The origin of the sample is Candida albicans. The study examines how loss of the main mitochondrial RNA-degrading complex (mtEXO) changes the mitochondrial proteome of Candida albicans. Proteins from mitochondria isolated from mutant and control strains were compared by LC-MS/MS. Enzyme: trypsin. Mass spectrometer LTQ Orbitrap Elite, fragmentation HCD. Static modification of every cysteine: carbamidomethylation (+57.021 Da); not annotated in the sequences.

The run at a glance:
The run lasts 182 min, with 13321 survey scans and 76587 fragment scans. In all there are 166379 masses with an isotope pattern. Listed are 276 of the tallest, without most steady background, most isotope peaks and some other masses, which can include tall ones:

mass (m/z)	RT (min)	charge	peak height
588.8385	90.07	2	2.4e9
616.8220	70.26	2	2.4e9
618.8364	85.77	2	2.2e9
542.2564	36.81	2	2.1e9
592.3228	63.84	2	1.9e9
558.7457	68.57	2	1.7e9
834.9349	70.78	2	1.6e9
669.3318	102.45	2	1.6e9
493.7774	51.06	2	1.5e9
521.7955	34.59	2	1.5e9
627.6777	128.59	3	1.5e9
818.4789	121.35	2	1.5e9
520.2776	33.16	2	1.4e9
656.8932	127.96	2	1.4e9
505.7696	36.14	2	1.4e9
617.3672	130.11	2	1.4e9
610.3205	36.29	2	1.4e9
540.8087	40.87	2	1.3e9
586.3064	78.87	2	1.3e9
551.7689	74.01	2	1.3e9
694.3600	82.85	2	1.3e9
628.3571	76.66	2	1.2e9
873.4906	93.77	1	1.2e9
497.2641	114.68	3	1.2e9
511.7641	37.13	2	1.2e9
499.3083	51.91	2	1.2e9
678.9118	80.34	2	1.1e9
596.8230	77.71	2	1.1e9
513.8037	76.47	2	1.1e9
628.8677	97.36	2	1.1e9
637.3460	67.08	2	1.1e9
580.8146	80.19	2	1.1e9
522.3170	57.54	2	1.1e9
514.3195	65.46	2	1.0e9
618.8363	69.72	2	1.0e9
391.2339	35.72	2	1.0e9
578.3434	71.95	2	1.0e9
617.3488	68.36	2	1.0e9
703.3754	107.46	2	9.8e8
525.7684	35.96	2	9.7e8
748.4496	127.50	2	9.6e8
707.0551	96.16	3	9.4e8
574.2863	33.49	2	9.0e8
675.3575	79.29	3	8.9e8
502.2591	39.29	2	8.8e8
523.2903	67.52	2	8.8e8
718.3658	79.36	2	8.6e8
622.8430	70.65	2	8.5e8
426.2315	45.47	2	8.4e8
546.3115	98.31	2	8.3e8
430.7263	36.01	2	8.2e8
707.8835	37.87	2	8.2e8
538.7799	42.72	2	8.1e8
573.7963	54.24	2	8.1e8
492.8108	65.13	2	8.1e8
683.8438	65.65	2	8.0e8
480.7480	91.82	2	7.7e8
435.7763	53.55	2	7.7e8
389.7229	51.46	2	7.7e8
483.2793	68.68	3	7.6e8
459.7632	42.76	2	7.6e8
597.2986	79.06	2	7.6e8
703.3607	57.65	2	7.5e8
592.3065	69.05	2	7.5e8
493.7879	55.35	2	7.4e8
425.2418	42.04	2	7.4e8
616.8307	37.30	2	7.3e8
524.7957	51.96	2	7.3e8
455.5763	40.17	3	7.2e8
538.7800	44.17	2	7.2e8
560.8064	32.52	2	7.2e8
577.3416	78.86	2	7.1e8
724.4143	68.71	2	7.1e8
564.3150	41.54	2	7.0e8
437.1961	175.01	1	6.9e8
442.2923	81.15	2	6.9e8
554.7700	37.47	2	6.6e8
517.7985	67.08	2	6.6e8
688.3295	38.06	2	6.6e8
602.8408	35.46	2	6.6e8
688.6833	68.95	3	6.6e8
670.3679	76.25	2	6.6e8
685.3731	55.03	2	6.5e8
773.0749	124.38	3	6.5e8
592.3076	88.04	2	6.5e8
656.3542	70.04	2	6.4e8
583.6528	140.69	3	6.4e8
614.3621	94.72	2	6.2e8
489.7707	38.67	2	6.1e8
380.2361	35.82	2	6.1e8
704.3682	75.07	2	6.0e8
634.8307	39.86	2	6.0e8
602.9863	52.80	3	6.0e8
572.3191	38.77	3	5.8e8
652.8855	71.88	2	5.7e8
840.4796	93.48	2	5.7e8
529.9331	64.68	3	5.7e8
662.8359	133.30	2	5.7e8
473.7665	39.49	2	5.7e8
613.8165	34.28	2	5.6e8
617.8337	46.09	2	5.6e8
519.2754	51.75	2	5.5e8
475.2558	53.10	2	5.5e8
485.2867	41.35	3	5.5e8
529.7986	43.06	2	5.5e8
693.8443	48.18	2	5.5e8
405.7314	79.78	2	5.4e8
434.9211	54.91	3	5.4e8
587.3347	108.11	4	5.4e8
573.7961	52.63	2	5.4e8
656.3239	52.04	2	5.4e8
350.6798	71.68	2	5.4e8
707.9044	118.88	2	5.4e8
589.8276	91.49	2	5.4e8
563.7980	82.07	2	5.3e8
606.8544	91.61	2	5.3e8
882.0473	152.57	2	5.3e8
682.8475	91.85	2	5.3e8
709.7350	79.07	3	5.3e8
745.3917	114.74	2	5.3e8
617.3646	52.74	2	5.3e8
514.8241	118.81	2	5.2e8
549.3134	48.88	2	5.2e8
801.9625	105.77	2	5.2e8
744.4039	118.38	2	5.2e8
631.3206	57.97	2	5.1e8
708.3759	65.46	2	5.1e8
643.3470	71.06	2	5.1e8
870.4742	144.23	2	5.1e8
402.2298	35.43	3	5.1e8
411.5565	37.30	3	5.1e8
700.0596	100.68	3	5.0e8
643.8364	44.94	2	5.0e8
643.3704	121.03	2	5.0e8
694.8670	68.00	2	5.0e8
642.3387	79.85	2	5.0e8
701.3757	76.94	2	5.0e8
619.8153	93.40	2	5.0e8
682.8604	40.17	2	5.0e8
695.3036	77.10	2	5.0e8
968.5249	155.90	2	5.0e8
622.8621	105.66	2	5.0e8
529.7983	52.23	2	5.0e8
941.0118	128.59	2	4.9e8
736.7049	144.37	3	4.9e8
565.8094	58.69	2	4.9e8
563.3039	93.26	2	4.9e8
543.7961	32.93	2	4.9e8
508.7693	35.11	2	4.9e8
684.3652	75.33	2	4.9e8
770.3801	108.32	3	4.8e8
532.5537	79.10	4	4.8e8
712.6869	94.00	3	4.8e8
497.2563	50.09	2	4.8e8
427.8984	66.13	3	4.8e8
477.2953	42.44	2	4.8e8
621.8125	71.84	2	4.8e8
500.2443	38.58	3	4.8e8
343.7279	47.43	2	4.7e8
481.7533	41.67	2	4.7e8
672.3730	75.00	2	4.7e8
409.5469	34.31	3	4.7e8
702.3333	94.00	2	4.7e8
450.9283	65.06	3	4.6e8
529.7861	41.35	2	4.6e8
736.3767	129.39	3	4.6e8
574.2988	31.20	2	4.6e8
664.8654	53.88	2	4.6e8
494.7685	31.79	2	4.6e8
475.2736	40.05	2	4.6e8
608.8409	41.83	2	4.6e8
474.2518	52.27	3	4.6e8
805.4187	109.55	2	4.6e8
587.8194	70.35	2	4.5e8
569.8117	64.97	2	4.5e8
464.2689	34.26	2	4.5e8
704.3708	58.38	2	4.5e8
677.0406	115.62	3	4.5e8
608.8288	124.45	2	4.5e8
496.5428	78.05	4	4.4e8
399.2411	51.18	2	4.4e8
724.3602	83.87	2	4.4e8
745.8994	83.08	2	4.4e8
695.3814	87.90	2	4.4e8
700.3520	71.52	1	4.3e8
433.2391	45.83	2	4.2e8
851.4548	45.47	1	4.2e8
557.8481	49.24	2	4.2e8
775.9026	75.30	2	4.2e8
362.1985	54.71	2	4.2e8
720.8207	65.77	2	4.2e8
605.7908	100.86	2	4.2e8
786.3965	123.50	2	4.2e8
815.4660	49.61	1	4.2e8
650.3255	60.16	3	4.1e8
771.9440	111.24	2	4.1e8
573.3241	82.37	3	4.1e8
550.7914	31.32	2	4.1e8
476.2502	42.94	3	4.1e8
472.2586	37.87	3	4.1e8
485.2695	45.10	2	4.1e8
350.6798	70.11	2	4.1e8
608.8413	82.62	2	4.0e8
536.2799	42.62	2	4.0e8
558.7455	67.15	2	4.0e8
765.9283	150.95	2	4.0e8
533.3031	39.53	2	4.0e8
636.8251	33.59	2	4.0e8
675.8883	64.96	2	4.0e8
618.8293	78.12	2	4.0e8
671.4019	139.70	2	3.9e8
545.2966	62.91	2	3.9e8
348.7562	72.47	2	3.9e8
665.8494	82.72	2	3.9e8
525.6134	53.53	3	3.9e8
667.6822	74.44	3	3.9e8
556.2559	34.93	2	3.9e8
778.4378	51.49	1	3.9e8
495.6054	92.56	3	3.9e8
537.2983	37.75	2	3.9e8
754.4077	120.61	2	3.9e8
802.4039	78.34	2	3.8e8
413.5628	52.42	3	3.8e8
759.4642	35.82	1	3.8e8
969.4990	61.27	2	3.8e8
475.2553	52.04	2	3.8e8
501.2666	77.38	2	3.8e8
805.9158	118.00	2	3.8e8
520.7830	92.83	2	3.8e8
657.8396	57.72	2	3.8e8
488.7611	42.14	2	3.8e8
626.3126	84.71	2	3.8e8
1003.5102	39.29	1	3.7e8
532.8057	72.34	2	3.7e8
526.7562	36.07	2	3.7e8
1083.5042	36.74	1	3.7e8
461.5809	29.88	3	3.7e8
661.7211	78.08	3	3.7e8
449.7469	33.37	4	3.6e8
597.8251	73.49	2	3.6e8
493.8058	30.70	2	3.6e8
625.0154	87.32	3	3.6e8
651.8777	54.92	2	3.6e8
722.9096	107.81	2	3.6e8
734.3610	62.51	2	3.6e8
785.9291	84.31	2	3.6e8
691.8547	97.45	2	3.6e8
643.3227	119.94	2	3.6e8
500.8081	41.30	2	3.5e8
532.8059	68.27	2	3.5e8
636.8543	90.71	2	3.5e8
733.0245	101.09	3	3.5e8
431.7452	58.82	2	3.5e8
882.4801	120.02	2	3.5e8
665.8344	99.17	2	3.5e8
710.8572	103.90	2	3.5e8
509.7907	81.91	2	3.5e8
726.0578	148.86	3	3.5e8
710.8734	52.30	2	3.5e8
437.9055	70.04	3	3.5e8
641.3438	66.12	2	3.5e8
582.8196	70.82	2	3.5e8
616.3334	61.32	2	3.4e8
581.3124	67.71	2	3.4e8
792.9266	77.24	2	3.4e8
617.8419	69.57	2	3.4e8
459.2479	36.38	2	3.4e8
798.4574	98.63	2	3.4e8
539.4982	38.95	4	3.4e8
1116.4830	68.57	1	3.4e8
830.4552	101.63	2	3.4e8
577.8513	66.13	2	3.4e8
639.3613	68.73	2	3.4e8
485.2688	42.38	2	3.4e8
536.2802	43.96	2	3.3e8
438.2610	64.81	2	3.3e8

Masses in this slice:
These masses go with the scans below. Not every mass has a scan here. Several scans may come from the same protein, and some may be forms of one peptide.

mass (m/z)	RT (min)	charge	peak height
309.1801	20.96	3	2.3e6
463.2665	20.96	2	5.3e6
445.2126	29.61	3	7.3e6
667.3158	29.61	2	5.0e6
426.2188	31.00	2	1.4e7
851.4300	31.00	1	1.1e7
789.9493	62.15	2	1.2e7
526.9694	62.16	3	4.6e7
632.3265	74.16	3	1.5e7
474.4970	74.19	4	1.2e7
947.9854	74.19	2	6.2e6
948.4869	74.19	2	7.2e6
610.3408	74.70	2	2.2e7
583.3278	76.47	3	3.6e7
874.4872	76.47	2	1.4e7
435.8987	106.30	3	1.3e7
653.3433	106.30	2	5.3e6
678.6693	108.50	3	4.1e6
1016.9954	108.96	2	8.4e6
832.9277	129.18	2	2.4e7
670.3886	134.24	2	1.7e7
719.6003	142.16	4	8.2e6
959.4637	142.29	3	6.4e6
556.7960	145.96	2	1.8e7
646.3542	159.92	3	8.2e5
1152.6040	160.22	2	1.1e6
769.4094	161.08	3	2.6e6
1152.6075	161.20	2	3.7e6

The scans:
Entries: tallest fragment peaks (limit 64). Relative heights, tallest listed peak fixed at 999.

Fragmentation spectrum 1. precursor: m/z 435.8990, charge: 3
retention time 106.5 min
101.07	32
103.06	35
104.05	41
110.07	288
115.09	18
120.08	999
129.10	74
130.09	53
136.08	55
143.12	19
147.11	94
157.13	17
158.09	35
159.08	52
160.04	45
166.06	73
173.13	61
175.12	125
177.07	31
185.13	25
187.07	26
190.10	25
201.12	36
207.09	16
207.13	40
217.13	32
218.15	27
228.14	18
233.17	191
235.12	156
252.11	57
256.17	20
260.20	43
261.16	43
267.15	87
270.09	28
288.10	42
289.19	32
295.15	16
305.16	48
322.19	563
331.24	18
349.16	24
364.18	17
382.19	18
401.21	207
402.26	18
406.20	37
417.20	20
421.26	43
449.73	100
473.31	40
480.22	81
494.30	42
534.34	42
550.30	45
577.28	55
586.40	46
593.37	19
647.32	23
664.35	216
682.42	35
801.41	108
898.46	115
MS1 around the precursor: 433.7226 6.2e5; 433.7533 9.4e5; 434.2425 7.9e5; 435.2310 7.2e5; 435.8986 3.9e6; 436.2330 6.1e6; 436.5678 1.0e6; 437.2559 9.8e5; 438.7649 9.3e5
Proposed sequence: LFFPHNLDFR
Match probability: 99%
Identified fragments: 120.08 is imm(F); 322.19 is y2; 110.07 is imm(H); 664.35 is y5; 401.21 is y6²⁺; 233.17 is a2; 235.12 is PH internal; 175.12 is y1; 898.46 is y7; 801.41 is y6; 449.73 is y7²⁺; 267.15 is FF-CO internal; 480.22 is HNLD internal; 252.11 is HN internal; 577.28 is PHNLD internal; 305.16 is y2-NH3; 550.30 is y4; 261.16 is b2; 158.09 is y1-NH3; 349.16 is PHN internal; 647.32 is y5-NH3; 382.19 is FPH internal; 228.14 is NL internal; 295.15 is FF internal

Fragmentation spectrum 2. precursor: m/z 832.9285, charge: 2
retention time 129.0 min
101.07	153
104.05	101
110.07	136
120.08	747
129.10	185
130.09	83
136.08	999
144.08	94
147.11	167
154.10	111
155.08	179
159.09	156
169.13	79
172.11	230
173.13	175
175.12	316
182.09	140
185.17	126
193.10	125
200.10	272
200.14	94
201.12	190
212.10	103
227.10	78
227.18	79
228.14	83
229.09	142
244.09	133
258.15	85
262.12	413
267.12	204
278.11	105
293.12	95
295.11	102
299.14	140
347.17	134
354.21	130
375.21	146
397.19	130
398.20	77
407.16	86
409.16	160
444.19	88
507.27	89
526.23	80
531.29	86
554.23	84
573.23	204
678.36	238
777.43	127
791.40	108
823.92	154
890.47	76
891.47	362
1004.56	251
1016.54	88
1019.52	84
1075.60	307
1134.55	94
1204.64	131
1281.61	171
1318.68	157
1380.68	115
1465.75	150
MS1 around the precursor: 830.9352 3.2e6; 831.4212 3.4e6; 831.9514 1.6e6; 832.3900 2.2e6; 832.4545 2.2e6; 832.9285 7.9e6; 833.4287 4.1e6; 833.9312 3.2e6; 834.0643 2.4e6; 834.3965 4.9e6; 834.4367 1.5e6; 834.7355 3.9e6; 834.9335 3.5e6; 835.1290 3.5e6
Proposed sequence: QAFNEALNVFNLER
Match probability: 99%
Identified fragments: 120.08 is imm(F); 262.12 is FN internal; 891.47 is y7; 175.12 is y1; 1075.60 is y9; 200.10 is b2; 1004.56 is y8; 678.36 is y5; 172.11 is a2; 573.23 is b5-NH3; 1318.68 is y11; 823.92 is precursor-H2O²⁺; 101.07 is a1; 1465.75 is y12; 375.21 is FNL internal; 182.09 is b2-H2O; 347.17 is b3; 244.09 is NE internal; 1204.64 is y10; 777.43 is y6; 200.14 is LN-CO internal; 444.19 is b4-NH3; 531.29 is y4; 228.14 is LN internal

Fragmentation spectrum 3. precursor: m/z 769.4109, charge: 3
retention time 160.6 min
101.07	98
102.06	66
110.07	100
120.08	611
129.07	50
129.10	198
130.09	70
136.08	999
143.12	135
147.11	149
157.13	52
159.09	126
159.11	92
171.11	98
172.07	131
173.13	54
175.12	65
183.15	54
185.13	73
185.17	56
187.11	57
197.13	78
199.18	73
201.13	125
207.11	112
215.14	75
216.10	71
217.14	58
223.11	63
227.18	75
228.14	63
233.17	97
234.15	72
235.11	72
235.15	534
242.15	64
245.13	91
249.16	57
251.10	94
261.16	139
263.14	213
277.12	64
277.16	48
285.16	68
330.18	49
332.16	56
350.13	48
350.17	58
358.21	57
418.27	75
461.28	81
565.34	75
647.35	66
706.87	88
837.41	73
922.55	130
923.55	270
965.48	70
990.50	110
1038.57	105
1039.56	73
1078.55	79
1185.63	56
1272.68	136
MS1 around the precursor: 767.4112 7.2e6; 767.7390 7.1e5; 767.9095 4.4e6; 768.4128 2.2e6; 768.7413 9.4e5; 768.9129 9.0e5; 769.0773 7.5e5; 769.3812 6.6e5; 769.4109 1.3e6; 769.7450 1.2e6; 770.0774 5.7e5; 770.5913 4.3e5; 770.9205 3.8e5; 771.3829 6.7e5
Proposed sequence: GNLTGVFEGLNVLGNTAWTVNK as its M+2 isotope
Match probability: 90%
Identified fragments: 120.08 is imm(F); 129.10 is y1-H2O; 147.11 is y1; 261.16 is y2; 172.07 is b2; 159.09 is imm(W); 990.50 is y9; 461.28 is y4; 130.09 is y1-NH3; 285.16 is b3; 102.06 is imm(E); 647.35 is y5; 1185.63 is y11-NH3

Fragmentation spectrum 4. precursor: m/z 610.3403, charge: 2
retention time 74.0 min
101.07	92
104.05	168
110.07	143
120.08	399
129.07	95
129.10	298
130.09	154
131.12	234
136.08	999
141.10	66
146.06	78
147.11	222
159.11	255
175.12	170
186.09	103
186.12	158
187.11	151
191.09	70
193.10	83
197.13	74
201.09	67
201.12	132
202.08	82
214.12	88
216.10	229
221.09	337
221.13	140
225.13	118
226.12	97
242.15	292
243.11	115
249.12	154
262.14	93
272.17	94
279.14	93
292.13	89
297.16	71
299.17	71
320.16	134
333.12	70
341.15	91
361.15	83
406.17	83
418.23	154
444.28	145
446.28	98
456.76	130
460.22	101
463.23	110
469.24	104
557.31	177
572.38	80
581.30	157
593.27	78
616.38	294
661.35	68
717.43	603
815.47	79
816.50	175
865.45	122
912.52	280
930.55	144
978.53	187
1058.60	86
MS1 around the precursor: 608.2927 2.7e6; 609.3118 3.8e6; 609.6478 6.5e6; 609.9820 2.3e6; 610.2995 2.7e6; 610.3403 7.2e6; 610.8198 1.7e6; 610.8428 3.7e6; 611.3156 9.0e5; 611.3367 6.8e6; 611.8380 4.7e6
Proposed sequence: IQLANVYGVDK
Match probability: 99%
Identified fragments: 136.08 is imm(Y); 129.10 is y1-H2O; 242.15 is b2; 147.11 is y1; 978.53 is y9; 581.30 is y5; 130.09 is y1-NH3; 418.23 is y4; 320.16 is VYG internal; 865.45 is y8; 225.13 is b2-NH3; 262.14 is y2; 101.07 is imm(Q); 299.17 is LAN internal
Probably mixed in: YGANVTGITLGR (2+), giving 175.12 is y1; 221.09 is b2; 292.13 is b3; 406.17 is b4; 446.28 is y4; 616.38 is y6; 717.43 is y7; 816.50 is y8; 930.55 is y9; 1058.60 is y11

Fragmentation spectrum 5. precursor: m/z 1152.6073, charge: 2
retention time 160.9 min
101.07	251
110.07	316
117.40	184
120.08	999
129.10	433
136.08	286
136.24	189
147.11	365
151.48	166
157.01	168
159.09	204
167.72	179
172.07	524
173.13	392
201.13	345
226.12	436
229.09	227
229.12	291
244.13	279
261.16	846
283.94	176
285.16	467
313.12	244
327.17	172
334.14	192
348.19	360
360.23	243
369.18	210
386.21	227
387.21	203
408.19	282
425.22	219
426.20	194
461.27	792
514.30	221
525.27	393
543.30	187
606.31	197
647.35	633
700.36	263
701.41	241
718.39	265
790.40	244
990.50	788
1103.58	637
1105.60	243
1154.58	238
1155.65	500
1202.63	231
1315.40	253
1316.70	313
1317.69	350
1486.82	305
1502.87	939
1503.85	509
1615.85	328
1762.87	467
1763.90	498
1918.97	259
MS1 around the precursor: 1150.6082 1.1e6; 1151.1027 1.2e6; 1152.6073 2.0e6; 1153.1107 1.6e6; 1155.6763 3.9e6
Proposed sequence: GNLTGVFEGLNVLGNTAWTVNK
Match probability: 99%
Identified fragments: 120.08 is imm(F); 261.16 is y2; 461.27 is y4; 990.50 is y9; 1103.58 is y10; 647.35 is y5; 172.07 is b2; 285.16 is b3; 129.10 is y1-H2O; 525.27 is b6-NH3; 173.13 is TV-CO internal; 147.11 is y1; 201.13 is TV internal; 1615.85 is y15; 1316.70 is y12; 1486.82 is y14; 244.13 is y2-NH3; 718.39 is y6; 360.23 is y3; 386.21 is b4; 425.22 is b5-H2O; 369.18 is b4-NH3; 159.09 is imm(W); 387.21 is WTV internal; 426.20 is b5-NH3; 334.14 is FEG internal

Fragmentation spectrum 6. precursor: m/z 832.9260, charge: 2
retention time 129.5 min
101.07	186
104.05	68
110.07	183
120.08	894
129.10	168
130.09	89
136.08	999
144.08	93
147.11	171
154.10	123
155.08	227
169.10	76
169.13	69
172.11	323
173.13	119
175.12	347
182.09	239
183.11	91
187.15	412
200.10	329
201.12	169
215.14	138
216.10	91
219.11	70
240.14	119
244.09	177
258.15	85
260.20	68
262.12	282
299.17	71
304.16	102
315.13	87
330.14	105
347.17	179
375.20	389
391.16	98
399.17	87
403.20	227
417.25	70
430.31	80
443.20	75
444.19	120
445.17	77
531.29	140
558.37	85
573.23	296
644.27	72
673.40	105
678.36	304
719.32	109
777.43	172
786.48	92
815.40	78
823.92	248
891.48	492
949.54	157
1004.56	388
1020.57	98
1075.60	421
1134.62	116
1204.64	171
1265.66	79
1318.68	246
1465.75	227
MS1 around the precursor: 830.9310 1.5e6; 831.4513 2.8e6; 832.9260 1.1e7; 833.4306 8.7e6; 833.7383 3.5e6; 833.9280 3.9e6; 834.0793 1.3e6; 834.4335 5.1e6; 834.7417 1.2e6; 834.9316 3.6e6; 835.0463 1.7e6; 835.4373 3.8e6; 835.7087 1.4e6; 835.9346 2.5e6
Same precursor as scan 2. The peaks in common include scan 2's y5, y6, y7, y8, y9, y10, y11 and y12.
Proposed sequence: QAFNEALNVFNLER
Match probability: 99%
Identified fragments: 120.08 is imm(F); 891.48 is y7; 1075.60 is y9; 375.20 is FNL internal; 1004.56 is y8; 175.12 is y1; 200.10 is b2; 172.11 is a2; 678.36 is y5; 573.23 is b5-NH3; 262.12 is FN internal; 823.92 is precursor-H2O²⁺; 1318.68 is y11; 182.09 is b2-H2O; 1465.75 is y12; 101.07 is a1; 347.17 is b3; 244.09 is NE internal; 777.43 is y6; 1204.64 is y10; 531.29 is y4; 444.19 is b4-NH3; 330.14 is b3-NH3; 304.16 is y2; 391.16 is FNE internal; 216.10 is NE-CO internal; 315.13 is NEA internal; 443.20 is b4-H2O; 644.27 is b6-NH3; 299.17 is ALN internal; 417.25 is y3; 219.11 is AF internal

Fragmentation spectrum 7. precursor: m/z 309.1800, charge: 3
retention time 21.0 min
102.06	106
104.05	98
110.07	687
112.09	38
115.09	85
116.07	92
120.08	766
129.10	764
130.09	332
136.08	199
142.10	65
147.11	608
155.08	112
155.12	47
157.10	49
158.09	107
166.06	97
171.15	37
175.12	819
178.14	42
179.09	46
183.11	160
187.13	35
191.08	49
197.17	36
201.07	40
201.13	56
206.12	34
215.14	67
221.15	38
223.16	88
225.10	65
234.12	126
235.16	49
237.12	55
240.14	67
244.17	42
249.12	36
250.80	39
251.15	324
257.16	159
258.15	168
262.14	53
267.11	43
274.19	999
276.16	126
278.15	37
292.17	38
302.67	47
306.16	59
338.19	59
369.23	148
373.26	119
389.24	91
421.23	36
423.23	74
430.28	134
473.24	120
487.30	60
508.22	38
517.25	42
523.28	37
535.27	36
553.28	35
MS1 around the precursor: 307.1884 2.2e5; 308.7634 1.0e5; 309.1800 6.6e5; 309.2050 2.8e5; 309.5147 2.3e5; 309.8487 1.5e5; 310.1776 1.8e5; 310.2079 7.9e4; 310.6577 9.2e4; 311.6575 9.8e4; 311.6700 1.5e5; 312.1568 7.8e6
Proposed sequence: LHSTGGVVR
Match probability: 99%
Identified fragments: 274.19 is y2; 175.12 is y1; 110.07 is imm(H); 251.15 is b2; 257.16 is y2-NH3; 430.28 is y4; 373.26 is y3; 158.09 is y1-NH3; 223.16 is a2; 487.30 is y5; 338.19 is b3; 112.09 is imm(R-NH3); 421.23 is b4-H2O; 535.27 is b6-H2O; 187.13 is y3²⁺; 553.28 is b6

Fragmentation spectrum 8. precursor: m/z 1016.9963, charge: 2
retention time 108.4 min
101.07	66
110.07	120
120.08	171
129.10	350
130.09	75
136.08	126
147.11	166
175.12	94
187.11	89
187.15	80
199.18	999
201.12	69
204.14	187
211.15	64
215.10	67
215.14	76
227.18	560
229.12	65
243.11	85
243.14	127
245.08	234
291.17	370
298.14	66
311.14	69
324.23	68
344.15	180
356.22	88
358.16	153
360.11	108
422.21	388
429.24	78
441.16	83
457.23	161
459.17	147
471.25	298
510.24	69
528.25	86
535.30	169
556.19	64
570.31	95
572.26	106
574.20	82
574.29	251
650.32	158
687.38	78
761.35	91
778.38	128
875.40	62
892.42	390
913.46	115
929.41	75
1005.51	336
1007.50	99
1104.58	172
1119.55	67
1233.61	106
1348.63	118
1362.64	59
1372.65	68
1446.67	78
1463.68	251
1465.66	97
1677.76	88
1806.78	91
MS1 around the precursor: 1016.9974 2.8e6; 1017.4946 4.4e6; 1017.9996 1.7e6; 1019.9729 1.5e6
Proposed sequence: IIEDVDDEVLNQDIMSGK
Match probability: 99%
Identified fragments: 199.18 is a2; 227.18 is b2; 892.42 is y8; 422.21 is y4; 291.17 is y3; 129.10 is y1-H2O; 1005.51 is y9; 471.25 is b4; 1463.68 is y13; 245.08 is ED internal; 204.14 is y2; 344.15 is EDV internal; 1104.58 is y10; 535.30 is y5; 147.11 is y1; 457.23 is IEDV internal; 650.32 is y6; 358.16 is IED internal; 459.17 is EDVD internal; 778.38 is y7; 243.14 is IE internal; 1348.63 is y12; 360.11 is DDE internal; 1233.61 is y11; 570.31 is b5; 761.35 is y7-NH3; 1806.78 is y16; 187.11 is y2-NH3; 1677.76 is y15; 356.22 is b3; 243.11 is NQ internal; 1446.67 is y13-NH3; 215.14 is IE-CO internal; 130.09 is y1-NH3; 929.41 is b8; 201.12 is EV-CO internal; 215.10 is DV internal; 101.07 is imm(Q); 229.12 is EV internal; 875.40 is y8-NH3

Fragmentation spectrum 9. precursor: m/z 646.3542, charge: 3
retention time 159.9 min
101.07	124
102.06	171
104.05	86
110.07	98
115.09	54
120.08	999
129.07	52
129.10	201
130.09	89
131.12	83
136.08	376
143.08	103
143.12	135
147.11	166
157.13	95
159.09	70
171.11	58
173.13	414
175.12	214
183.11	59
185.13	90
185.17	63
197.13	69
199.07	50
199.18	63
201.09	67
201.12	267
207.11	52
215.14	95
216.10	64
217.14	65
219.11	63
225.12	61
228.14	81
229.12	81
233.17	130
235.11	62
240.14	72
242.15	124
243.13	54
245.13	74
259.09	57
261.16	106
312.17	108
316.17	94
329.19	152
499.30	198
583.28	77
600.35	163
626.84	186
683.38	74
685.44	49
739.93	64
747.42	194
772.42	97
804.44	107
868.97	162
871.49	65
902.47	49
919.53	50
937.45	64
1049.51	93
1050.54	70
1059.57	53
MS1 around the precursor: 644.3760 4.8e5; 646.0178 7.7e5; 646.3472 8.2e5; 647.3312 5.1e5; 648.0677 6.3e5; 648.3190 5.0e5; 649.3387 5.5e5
Proposed sequence: FLSQPFAVAEVFTGIPGR as its M+1 isotope
Match probability: 90%
Identified fragments: 120.08 is imm(F); 175.12 is y1; 499.30 is y5; 747.42 is y7; 102.06 is imm(E); 600.35 is y6; 329.19 is y3; 233.17 is a2; 242.15 is AVA internal; 101.07 is imm(Q); 312.17 is y3-NH3; 261.16 is b2; 316.17 is PFA internal

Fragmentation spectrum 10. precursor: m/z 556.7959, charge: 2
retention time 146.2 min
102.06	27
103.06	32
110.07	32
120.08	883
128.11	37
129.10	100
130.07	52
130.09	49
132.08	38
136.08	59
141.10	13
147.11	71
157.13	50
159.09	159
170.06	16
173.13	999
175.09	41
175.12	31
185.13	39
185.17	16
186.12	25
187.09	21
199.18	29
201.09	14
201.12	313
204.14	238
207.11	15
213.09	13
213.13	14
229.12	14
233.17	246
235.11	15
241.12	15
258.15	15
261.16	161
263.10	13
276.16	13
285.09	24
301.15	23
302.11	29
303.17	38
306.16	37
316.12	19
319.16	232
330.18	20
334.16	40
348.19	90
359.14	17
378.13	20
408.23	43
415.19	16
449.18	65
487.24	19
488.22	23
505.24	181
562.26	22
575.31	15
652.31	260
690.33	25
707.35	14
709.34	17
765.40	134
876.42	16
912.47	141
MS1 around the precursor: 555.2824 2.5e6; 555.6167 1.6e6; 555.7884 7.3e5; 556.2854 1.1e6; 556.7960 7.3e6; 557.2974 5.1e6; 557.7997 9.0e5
Proposed sequence: SLFLFWDGK
Match probability: 99%
Identified fragments: 173.13 is a2; 120.08 is imm(F); 201.12 is b2; 652.31 is y5; 233.17 is LF-CO internal; 204.14 is y2; 319.16 is y3; 505.24 is y4; 261.16 is LF internal; 159.09 is imm(W); 912.47 is y7; 765.40 is y6; 129.10 is y1-H2O; 348.19 is b3; 147.11 is y1; 449.18 is FWD internal; 130.09 is y1-NH3; 408.23 is FLF internal; 334.16 is FW internal; 306.16 is FW-CO internal; 302.11 is WD internal; 186.12 is y2-H2O; 301.15 is y3-H2O; 488.22 is y4-NH3; 330.18 is b3-H2O; 487.24 is y4-H2O; 359.14 is WDG internal

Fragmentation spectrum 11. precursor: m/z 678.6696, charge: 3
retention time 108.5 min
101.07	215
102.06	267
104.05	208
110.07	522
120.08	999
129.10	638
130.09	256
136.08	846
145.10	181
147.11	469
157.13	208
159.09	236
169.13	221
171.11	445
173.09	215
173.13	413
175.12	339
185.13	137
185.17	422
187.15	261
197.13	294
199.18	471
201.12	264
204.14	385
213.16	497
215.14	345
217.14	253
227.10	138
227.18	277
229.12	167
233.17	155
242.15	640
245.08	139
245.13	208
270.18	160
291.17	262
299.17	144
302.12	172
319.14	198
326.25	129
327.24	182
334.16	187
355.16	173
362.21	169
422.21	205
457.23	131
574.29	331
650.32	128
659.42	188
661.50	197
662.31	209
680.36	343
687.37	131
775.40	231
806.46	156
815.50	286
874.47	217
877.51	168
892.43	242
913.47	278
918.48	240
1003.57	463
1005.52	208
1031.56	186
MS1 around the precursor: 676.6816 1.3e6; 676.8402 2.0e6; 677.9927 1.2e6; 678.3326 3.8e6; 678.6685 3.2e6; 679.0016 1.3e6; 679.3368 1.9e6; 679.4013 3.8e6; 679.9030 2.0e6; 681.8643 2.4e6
Proposed sequence: IIEDVDDEVLNQDIMSGK as its M+1 isotope
Match probability: 90%
Identified fragments: 129.10 is y1-H2O; 199.18 is a2; 147.11 is y1; 204.14 is y2; 227.18 is b2; 102.06 is imm(E); 291.17 is y3; 130.09 is y1-NH3; 892.43 is y8; 101.07 is imm(Q); 1005.52 is y9; 104.05 is imm(M); 422.21 is y4; 650.32 is y6

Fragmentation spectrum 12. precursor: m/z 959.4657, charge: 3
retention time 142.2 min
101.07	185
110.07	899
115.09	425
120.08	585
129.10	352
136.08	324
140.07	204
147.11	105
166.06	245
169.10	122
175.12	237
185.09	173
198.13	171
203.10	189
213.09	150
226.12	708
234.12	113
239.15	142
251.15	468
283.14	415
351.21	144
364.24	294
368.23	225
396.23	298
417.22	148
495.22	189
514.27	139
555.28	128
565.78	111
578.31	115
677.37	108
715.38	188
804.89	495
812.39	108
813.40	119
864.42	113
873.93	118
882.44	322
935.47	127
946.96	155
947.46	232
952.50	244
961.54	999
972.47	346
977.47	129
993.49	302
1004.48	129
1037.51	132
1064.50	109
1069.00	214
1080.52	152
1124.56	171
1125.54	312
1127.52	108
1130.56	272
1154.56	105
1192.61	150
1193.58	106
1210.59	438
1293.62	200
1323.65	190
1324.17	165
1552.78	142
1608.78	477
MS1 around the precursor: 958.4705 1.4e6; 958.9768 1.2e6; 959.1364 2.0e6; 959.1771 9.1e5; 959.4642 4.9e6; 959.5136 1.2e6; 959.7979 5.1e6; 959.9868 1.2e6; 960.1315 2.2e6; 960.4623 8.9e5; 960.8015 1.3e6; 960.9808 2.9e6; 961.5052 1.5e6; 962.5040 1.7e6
Proposed sequence: ETPQGLIEDFHPAFYHGMQFIAGNR as its M+1 isotope
Match probability: 99%
Identified fragments: 110.07 is imm(H); 120.08 is imm(F); 804.89 is y14²⁺; 1608.78 is y14; 1210.59 is y21²⁺; 283.14 is PQG internal; 136.08 is imm(Y); 882.44 is y23³⁺; 1125.54 is y19²⁺; 993.49 is y9; 396.23 is PQGL internal; 1130.56 is y10; 175.12 is y1; 947.46 is y16²⁺ isotope; 1069.00 is y18²⁺; 1293.62 is y11; 495.22 is b5-H2O; 203.10 is a2; 101.07 is imm(Q); 946.96 is y16²⁺; 213.09 is b2-H2O; 417.22 is y4; 1004.48 is y17²⁺; 864.42 is b15-H2O²⁺; 565.78 is y10²⁺; 677.37 is y6

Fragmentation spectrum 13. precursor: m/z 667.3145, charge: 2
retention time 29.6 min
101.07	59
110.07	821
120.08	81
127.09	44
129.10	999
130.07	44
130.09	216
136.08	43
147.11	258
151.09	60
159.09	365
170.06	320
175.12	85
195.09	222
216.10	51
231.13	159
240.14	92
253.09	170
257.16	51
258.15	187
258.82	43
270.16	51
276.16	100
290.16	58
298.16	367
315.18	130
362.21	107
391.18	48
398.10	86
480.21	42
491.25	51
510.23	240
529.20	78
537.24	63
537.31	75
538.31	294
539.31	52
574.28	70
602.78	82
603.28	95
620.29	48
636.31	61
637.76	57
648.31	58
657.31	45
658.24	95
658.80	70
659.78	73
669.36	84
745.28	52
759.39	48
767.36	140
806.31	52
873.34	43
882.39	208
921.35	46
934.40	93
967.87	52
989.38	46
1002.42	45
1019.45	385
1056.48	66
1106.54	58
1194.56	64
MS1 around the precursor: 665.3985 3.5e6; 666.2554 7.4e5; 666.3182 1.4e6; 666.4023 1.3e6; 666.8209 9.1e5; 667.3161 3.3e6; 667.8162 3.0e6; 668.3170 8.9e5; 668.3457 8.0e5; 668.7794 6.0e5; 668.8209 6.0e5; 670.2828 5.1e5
Proposed sequence: WKHDFEESQK
Match probability: 99%
Identified fragments: 129.10 is y1-H2O; 110.07 is imm(H); 1019.45 is y8; 298.16 is b2-NH3; 159.09 is imm(W); 147.11 is y1; 510.23 is y8²⁺; 130.09 is y1-NH3; 882.39 is y7; 258.15 is y2-NH3; 253.09 is HD internal; 767.36 is y6; 315.18 is b2; 362.21 is y3; 120.08 is imm(F); 658.80 is precursor-NH3²⁺; 574.28 is y9²⁺; 101.07 is imm(Q); 491.25 is y4; 216.10 is SQ internal; 257.16 is y2-H2O; 620.29 is y5; 1002.42 is y8-NH3

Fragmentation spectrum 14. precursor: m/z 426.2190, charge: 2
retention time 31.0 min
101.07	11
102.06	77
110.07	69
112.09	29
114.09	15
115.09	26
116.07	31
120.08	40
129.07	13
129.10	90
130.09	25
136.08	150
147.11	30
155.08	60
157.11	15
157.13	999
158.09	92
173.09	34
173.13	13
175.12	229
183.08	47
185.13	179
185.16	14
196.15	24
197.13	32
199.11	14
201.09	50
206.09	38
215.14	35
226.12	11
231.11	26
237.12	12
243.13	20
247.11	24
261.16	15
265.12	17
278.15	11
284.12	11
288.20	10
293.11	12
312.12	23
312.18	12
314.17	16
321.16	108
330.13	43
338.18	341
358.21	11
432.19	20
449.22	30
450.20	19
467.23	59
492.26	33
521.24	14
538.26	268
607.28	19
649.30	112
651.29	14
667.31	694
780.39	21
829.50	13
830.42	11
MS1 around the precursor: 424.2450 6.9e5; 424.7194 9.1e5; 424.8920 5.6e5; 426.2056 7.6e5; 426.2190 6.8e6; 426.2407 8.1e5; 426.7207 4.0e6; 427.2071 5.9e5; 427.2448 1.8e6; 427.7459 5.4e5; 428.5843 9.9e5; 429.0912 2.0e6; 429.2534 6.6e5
Proposed sequence: AIEAEYR
Match probability: 99%
Identified fragments: 157.13 is a2; 667.31 is y5; 338.18 is y2; 538.26 is y4; 175.12 is y1; 185.13 is b2; 136.08 is imm(Y); 649.30 is y5-H2O; 321.16 is y2-NH3; 158.09 is y1-NH3; 102.06 is imm(E); 467.23 is y3; 201.09 is EA internal; 183.08 is EA-H2O internal; 330.13 is EAE internal; 215.14 is IE-CO internal; 173.09 is EA-CO internal; 449.22 is y3-H2O; 112.09 is imm(R-NH3); 312.12 is EAE-H2O internal; 780.39 is y6; 243.13 is IE internal; 450.20 is y3-NH3; 265.12 is EY-CO internal; 314.17 is b3; 157.11 is y1-H2O; 521.24 is y4-NH3; 293.11 is EY internal

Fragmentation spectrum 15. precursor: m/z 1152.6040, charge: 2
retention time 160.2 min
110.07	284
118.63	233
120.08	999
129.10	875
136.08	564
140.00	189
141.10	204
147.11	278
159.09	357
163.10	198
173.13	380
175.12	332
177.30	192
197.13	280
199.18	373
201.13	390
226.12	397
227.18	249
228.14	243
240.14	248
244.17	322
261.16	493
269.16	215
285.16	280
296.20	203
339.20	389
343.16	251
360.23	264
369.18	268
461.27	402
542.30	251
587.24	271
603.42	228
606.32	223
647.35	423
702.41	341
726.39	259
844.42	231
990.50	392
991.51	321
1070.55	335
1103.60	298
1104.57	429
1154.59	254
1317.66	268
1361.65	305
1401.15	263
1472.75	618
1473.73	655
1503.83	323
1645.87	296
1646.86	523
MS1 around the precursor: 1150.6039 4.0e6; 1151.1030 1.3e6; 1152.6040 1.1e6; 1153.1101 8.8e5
The same precursor as scan 5. Shared peaks include that scan's b3, y1, y2, y3, y4, y5, y9 and y10.
Proposed sequence: GNLTGVFEGLNVLGNTAWTVNK
Match probability: 90%
Identified fragments: 120.08 is imm(F); 129.10 is y1-H2O; 261.16 is y2; 647.35 is y5; 461.27 is y4; 990.50 is y9; 159.09 is imm(W); 1103.60 is y10; 285.16 is b3; 147.11 is y1; 369.18 is b4-NH3; 360.23 is y3

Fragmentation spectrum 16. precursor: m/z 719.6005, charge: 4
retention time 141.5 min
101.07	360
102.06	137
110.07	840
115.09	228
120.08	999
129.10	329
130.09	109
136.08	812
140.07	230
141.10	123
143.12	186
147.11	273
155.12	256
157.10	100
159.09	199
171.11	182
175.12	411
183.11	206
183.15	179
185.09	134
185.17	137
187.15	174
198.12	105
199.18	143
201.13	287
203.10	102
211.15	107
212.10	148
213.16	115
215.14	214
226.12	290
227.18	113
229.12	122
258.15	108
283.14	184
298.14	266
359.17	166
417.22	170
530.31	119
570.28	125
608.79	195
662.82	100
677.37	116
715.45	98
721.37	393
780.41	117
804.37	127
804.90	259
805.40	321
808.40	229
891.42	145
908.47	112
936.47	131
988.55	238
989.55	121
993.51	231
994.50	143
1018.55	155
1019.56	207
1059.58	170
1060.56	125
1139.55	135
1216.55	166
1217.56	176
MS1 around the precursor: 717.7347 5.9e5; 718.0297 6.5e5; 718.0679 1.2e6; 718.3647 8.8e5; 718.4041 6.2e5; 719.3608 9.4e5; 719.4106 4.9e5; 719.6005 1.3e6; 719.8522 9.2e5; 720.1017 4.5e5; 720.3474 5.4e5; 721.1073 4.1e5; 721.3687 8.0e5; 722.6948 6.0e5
Proposed sequence: ETPQGLIEDFHPAFYHGMQFIAGNR
Match probability: 90%
Identified fragments: 120.08 is imm(F); 110.07 is imm(H); 136.08 is imm(Y); 175.12 is y1; 101.07 is imm(Q); 805.40 is y14²⁺ isotope; 804.90 is y14²⁺; 993.51 is y9; 283.14 is PQG internal; 417.22 is y4; 102.06 is a1; 936.47 is y8; 530.31 is y5; 677.37 is y6; 203.10 is a2

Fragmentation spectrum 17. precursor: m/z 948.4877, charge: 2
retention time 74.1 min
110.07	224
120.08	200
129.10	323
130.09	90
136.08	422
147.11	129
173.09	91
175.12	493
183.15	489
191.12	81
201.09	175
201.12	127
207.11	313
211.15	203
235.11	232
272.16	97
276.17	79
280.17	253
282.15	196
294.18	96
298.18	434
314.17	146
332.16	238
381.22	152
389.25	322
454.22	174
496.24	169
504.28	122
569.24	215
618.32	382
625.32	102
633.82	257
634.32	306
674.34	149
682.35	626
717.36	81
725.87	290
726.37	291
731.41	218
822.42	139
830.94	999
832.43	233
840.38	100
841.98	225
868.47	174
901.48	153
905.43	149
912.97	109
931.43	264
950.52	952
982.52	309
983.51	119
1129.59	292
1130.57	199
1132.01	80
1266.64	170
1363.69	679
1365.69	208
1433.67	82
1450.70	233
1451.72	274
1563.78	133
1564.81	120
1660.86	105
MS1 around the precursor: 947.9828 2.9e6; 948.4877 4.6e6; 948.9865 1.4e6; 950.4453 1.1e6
Proposed sequence: AYPISPHFNHLGGDLTR as its M+1 isotope
Match probability: 99%
Identified fragments: 830.94 is y15²⁺; 1363.69 is y12; 682.35 is y12²⁺; 175.12 is y1; 183.15 is PI-CO internal; 298.18 is PIS internal; 136.08 is imm(Y); 618.32 is y6; 389.25 is y3; 207.11 is a2; 982.52 is y9; 634.32 is y11²⁺ isotope; 1129.59 is y10; 726.37 is y13²⁺ isotope; 725.87 is y13²⁺; 633.82 is y11²⁺; 280.17 is PIS-H2O internal; 332.16 is b3; 1450.70 is y13; 235.11 is b2; 110.07 is imm(H); 731.41 is y7; 211.15 is PI internal; 120.08 is imm(F); 868.47 is y8; 1266.64 is y11; 822.42 is y15-NH3²⁺; 201.12 is IS internal; 504.28 is y4; 1660.86 is y15; 625.32 is y11-NH3²⁺; 717.36 is y13-NH3²⁺; 276.17 is y2

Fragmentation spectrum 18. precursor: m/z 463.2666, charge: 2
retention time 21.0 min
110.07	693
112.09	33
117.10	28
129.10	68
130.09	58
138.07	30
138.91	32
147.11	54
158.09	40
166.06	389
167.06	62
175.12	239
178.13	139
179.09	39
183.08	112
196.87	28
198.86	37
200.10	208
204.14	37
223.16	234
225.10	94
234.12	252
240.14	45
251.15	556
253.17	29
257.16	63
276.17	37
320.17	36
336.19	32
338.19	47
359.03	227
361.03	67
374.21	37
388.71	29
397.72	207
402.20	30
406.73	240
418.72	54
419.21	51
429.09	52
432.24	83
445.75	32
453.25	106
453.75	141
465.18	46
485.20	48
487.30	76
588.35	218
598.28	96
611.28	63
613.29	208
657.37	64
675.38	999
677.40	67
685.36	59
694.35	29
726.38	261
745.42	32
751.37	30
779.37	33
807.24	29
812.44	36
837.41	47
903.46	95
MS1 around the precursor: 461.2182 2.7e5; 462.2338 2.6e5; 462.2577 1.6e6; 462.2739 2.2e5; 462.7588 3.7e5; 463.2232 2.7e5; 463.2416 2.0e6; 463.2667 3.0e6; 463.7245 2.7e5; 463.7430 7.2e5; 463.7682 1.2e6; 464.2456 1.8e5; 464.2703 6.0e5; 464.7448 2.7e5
The same neutral mass as scan 7, in a different charge state and at about the same time. The peaks in common include scan 7's b2, b3, y1 and y5.
Proposed sequence: LHSTGGVVR
Match probability: 99%
Identified fragments: 675.38 is y7; 110.07 is imm(H); 251.15 is b2; 406.73 is y8²⁺; 175.12 is y1; 223.16 is a2; 588.35 is y6; 397.72 is y8-H2O²⁺; 225.10 is HS internal; 487.30 is y5; 657.37 is y7-H2O; 257.16 is y2-NH3; 338.19 is b3; 158.09 is y1-NH3; 812.44 is y8; 320.17 is b3-H2O; 112.09 is imm(R-NH3)

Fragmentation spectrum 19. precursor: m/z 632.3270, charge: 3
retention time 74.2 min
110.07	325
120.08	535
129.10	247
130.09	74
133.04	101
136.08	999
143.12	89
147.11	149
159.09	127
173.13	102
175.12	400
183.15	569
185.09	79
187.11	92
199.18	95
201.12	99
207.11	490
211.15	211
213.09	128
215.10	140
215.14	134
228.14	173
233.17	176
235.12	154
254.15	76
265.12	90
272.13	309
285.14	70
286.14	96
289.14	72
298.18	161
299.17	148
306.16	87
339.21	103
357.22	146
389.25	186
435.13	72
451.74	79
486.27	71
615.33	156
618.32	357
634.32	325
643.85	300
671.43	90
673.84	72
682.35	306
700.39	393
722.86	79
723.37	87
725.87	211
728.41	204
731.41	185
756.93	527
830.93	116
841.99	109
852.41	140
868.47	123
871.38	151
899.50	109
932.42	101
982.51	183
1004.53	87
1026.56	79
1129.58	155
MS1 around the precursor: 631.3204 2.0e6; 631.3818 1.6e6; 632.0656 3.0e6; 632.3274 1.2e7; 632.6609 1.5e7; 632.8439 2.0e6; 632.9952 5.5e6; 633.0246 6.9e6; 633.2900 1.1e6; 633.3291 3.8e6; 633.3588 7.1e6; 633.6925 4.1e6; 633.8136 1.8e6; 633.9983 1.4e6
Proposed sequence: AYPISPHFNHLGGDLTR
Match probability: 99%
Identified fragments: 136.08 is imm(Y); 183.15 is PI-CO internal; 120.08 is imm(F); 207.11 is a2; 175.12 is y1; 618.32 is y6; 110.07 is imm(H); 682.35 is y12²⁺; 725.87 is y13²⁺; 211.15 is PI internal; 389.25 is y3; 731.41 is y7; 982.51 is y9; 228.14 is LGG internal; 298.18 is PIS internal; 1129.58 is y10; 235.12 is PH internal; 852.41 is b16-NH3²⁺; 215.14 is LT internal; 868.47 is y8; 830.93 is y15²⁺; 173.13 is IS-CO internal; 201.12 is IS internal; 286.14 is GDL internal; 185.09 is SP internal; 673.84 is y12-NH3²⁺; 486.27 is y4-H2O; 285.14 is HF internal

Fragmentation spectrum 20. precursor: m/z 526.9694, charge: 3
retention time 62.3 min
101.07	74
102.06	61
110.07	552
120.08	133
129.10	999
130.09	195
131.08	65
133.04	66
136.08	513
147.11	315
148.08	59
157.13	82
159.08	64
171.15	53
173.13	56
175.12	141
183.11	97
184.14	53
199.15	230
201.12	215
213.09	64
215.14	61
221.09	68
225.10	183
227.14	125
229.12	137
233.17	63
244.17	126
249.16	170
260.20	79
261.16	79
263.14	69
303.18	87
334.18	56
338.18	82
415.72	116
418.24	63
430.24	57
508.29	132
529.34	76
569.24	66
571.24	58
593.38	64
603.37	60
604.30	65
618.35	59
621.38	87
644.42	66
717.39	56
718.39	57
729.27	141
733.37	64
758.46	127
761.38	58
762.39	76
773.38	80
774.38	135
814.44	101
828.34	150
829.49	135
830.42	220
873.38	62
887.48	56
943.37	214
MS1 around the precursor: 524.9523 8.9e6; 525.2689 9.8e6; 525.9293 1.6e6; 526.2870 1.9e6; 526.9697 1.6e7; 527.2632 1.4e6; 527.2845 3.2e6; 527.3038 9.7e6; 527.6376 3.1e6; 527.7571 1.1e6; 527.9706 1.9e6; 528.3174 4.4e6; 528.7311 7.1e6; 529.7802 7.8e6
Proposed sequence: HSLLGLKPDSEAALK
Match probability: 99%
Identified fragments: 129.10 is y1-H2O; 110.07 is imm(H); 147.11 is y1; 830.42 is y8; 130.09 is y1-NH3; 225.10 is b2; 829.49 is b8-NH3; 508.29 is b5; 415.72 is y8²⁺; 621.38 is b6; 338.18 is b3; 260.20 is y2; 593.38 is a6; 733.37 is y7; 102.06 is imm(E); 603.37 is b6-H2O; 618.35 is y6; 571.24 is PDSEAA internal

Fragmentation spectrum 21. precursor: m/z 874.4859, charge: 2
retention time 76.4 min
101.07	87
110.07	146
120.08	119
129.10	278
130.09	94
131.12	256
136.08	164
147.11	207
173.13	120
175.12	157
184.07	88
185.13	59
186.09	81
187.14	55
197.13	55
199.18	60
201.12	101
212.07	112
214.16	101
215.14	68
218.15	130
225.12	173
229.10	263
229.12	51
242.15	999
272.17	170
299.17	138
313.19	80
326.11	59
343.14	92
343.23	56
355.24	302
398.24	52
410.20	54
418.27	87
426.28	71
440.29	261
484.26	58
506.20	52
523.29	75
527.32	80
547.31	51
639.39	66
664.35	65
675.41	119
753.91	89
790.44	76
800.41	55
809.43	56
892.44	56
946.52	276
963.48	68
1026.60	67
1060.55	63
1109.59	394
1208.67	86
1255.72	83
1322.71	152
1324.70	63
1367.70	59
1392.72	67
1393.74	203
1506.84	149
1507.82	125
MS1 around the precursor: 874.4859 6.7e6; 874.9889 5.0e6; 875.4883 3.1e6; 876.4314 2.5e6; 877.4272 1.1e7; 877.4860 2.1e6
Relative to scan 4, the neutral mass is about 528.29 Da heavier. Shared peaks include scan 4's b2 and y1. Shifted by that mass: that scan's y2 to 790.44 (y7 here), y4 to 946.52 (y9 here), y5 to 1109.59 (y10 here), y8 to 1393.74 (y13 here), y9 to 1506.84 (y14 here).
Proposed sequence: IQLANVYGVDKESLAK
Match probability: 99%
Identified fragments: 242.15 is b2; 1109.59 is y10; 355.24 is b3; 129.10 is y1-H2O; 946.52 is y9; 147.11 is y1; 1393.74 is y13; 225.12 is b2-NH3; 136.08 is imm(Y); 1322.71 is y12; 1506.84 is y14; 299.17 is LAN internal; 218.15 is y2; 675.41 is y6; 201.12 is y2-NH3; 214.16 is a2; 130.09 is y1-NH3; 753.91 is y14²⁺; 101.07 is imm(Q); 418.27 is y4; 1208.67 is y11; 186.09 is AN internal; 313.19 is QLA internal; 790.44 is y7; 523.29 is b5-NH3; 426.28 is b4; 639.39 is b6; 185.13 is LA internal; 809.43 is y15-NH3²⁺; 398.24 is LANV internal; 547.31 is y5

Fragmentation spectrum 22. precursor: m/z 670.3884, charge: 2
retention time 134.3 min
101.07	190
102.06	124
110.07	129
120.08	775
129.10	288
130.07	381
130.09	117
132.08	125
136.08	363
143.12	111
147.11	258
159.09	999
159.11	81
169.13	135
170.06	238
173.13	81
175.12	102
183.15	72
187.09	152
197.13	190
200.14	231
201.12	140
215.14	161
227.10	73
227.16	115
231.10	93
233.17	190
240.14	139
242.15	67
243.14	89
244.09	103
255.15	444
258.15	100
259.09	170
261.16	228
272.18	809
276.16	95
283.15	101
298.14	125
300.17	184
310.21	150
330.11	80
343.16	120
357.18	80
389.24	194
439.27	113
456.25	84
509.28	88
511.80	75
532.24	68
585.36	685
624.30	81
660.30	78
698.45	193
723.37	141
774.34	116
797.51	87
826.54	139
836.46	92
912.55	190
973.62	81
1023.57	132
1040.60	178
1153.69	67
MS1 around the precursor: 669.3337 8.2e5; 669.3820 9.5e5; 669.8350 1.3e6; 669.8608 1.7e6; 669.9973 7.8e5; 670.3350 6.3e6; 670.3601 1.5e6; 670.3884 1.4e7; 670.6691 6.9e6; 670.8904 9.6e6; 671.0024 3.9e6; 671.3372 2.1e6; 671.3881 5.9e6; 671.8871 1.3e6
Proposed sequence: WLQDVLPVLEK
Match probability: 99%
Identified fragments: 159.09 is imm(W); 272.18 is a2; 585.36 is y5; 129.10 is y1-H2O; 147.11 is y1; 389.24 is y3; 698.45 is y6; 912.55 is y8; 101.07 is imm(Q); 300.17 is b2; 1040.60 is y9; 310.21 is VLP internal; 1023.57 is y9-NH3; 102.06 is imm(E); 343.16 is QDV internal; 130.09 is y1-NH3; 258.15 is y2-H2O; 276.16 is y2; 797.51 is y7; 456.25 is LQDV internal; 357.18 is LQD internal; 511.80 is y9-H2O²⁺; 1153.69 is y10

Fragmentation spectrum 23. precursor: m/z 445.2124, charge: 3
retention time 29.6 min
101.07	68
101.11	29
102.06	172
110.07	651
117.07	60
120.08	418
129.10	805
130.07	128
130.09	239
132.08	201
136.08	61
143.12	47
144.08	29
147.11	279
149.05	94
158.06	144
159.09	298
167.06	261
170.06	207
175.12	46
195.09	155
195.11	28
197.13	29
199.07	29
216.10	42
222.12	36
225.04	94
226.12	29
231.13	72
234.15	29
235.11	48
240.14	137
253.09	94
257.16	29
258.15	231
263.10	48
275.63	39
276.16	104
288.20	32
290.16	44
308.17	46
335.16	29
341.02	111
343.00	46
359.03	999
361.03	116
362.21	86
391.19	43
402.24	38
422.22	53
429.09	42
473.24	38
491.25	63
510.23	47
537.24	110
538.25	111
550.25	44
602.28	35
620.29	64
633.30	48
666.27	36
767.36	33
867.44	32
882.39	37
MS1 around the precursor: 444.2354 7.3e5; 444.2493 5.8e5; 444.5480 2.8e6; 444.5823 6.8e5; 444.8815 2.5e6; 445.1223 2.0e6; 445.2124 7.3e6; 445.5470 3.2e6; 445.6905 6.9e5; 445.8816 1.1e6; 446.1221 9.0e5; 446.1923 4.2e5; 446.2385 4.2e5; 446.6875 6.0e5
The same neutral mass as scan 13, at another charge and at about the same time. Recurring here: scan 13's y1, y3, y4, y5, y6, y7 and y8²⁺.
Proposed sequence: WKHDFEESQK
Match probability: 99%
Identified fragments: 129.10 is y1-H2O; 110.07 is imm(H); 120.08 is imm(F); 159.09 is imm(W); 147.11 is y1; 130.09 is y1-NH3; 258.15 is y2-NH3; 102.06 is imm(E); 362.21 is y3; 101.07 is imm(Q); 620.29 is y5; 491.25 is y4; 510.23 is y8²⁺; 550.25 is b4-NH3; 275.63 is b4-NH3²⁺; 473.24 is y4-H2O; 882.39 is y7; 602.28 is y5-H2O; 767.36 is y6; 257.16 is y2-H2O; 101.11 is imm(K)

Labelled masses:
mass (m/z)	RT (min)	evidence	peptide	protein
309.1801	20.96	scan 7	LHSTGGVVR	RPO41
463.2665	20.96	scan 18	LHSTGGVVR	RPO41
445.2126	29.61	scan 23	WKHDFEESQK	RPO41
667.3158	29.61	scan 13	WKHDFEESQK	RPO41
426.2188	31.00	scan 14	AIEAEYR	RPO41
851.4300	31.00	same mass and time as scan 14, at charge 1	AIEAEYR	RPO41
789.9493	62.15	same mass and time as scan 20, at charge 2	HSLLGLKPDSEAALK	RPO41
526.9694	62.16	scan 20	HSLLGLKPDSEAALK	RPO41
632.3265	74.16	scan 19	AYPISPHFNHLGGDLTR	RPO41
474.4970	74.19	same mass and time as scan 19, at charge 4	AYPISPHFNHLGGDLTR	RPO41
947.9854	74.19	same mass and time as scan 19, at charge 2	AYPISPHFNHLGGDLTR	RPO41
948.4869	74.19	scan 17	AYPISPHFNHLGGDLTR as its M+1 isotope	RPO41
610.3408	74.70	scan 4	IQLANVYGVDK	RPO41
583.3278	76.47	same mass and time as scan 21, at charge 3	IQLANVYGVDKESLAK	RPO41
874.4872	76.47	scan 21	IQLANVYGVDKESLAK	RPO41
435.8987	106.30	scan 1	LFFPHNLDFR	RPO41
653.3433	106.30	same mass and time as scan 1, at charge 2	LFFPHNLDFR	RPO41
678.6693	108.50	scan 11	IIEDVDDEVLNQDIMSGK as its M+1 isotope	RPO41
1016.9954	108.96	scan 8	IIEDVDDEVLNQDIMSGK	RPO41
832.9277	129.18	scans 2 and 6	QAFNEALNVFNLER	RPO41
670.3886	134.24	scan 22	WLQDVLPVLEK	RPO41
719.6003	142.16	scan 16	ETPQGLIEDFHPAFYHGMQFIAGNR	RPO41
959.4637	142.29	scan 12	ETPQGLIEDFHPAFYHGMQFIAGNR as its M+1 isotope	RPO41
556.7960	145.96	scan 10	SLFLFWDGK	RPO41
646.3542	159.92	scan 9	FLSQPFAVAEVFTGIPGR as its M+1 isotope	ATP2
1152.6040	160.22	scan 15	GNLTGVFEGLNVLGNTAWTVNK	RPO41
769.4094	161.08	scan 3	GNLTGVFEGLNVLGNTAWTVNK as its M+2 isotope	RPO41
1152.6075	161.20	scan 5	GNLTGVFEGLNVLGNTAWTVNK	RPO41

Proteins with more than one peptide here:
- Scans 1, 2, 3, 4, 5, 6, 7, 8, 10, 11, 12, 13, 14, 15, 16, 17, 18, 19, 20, 21, 22 and 23: 14 peptides of DNA-directed RNA polymerase (RPO41, A0A1D8PCA4). These scans cover residues 310-324, 332-349, 366-379, 395-404, 421-431, 483-491, 505-511, 577-601, 673-694, 774-783, 786-811 and 823-838 of its 1300 residues.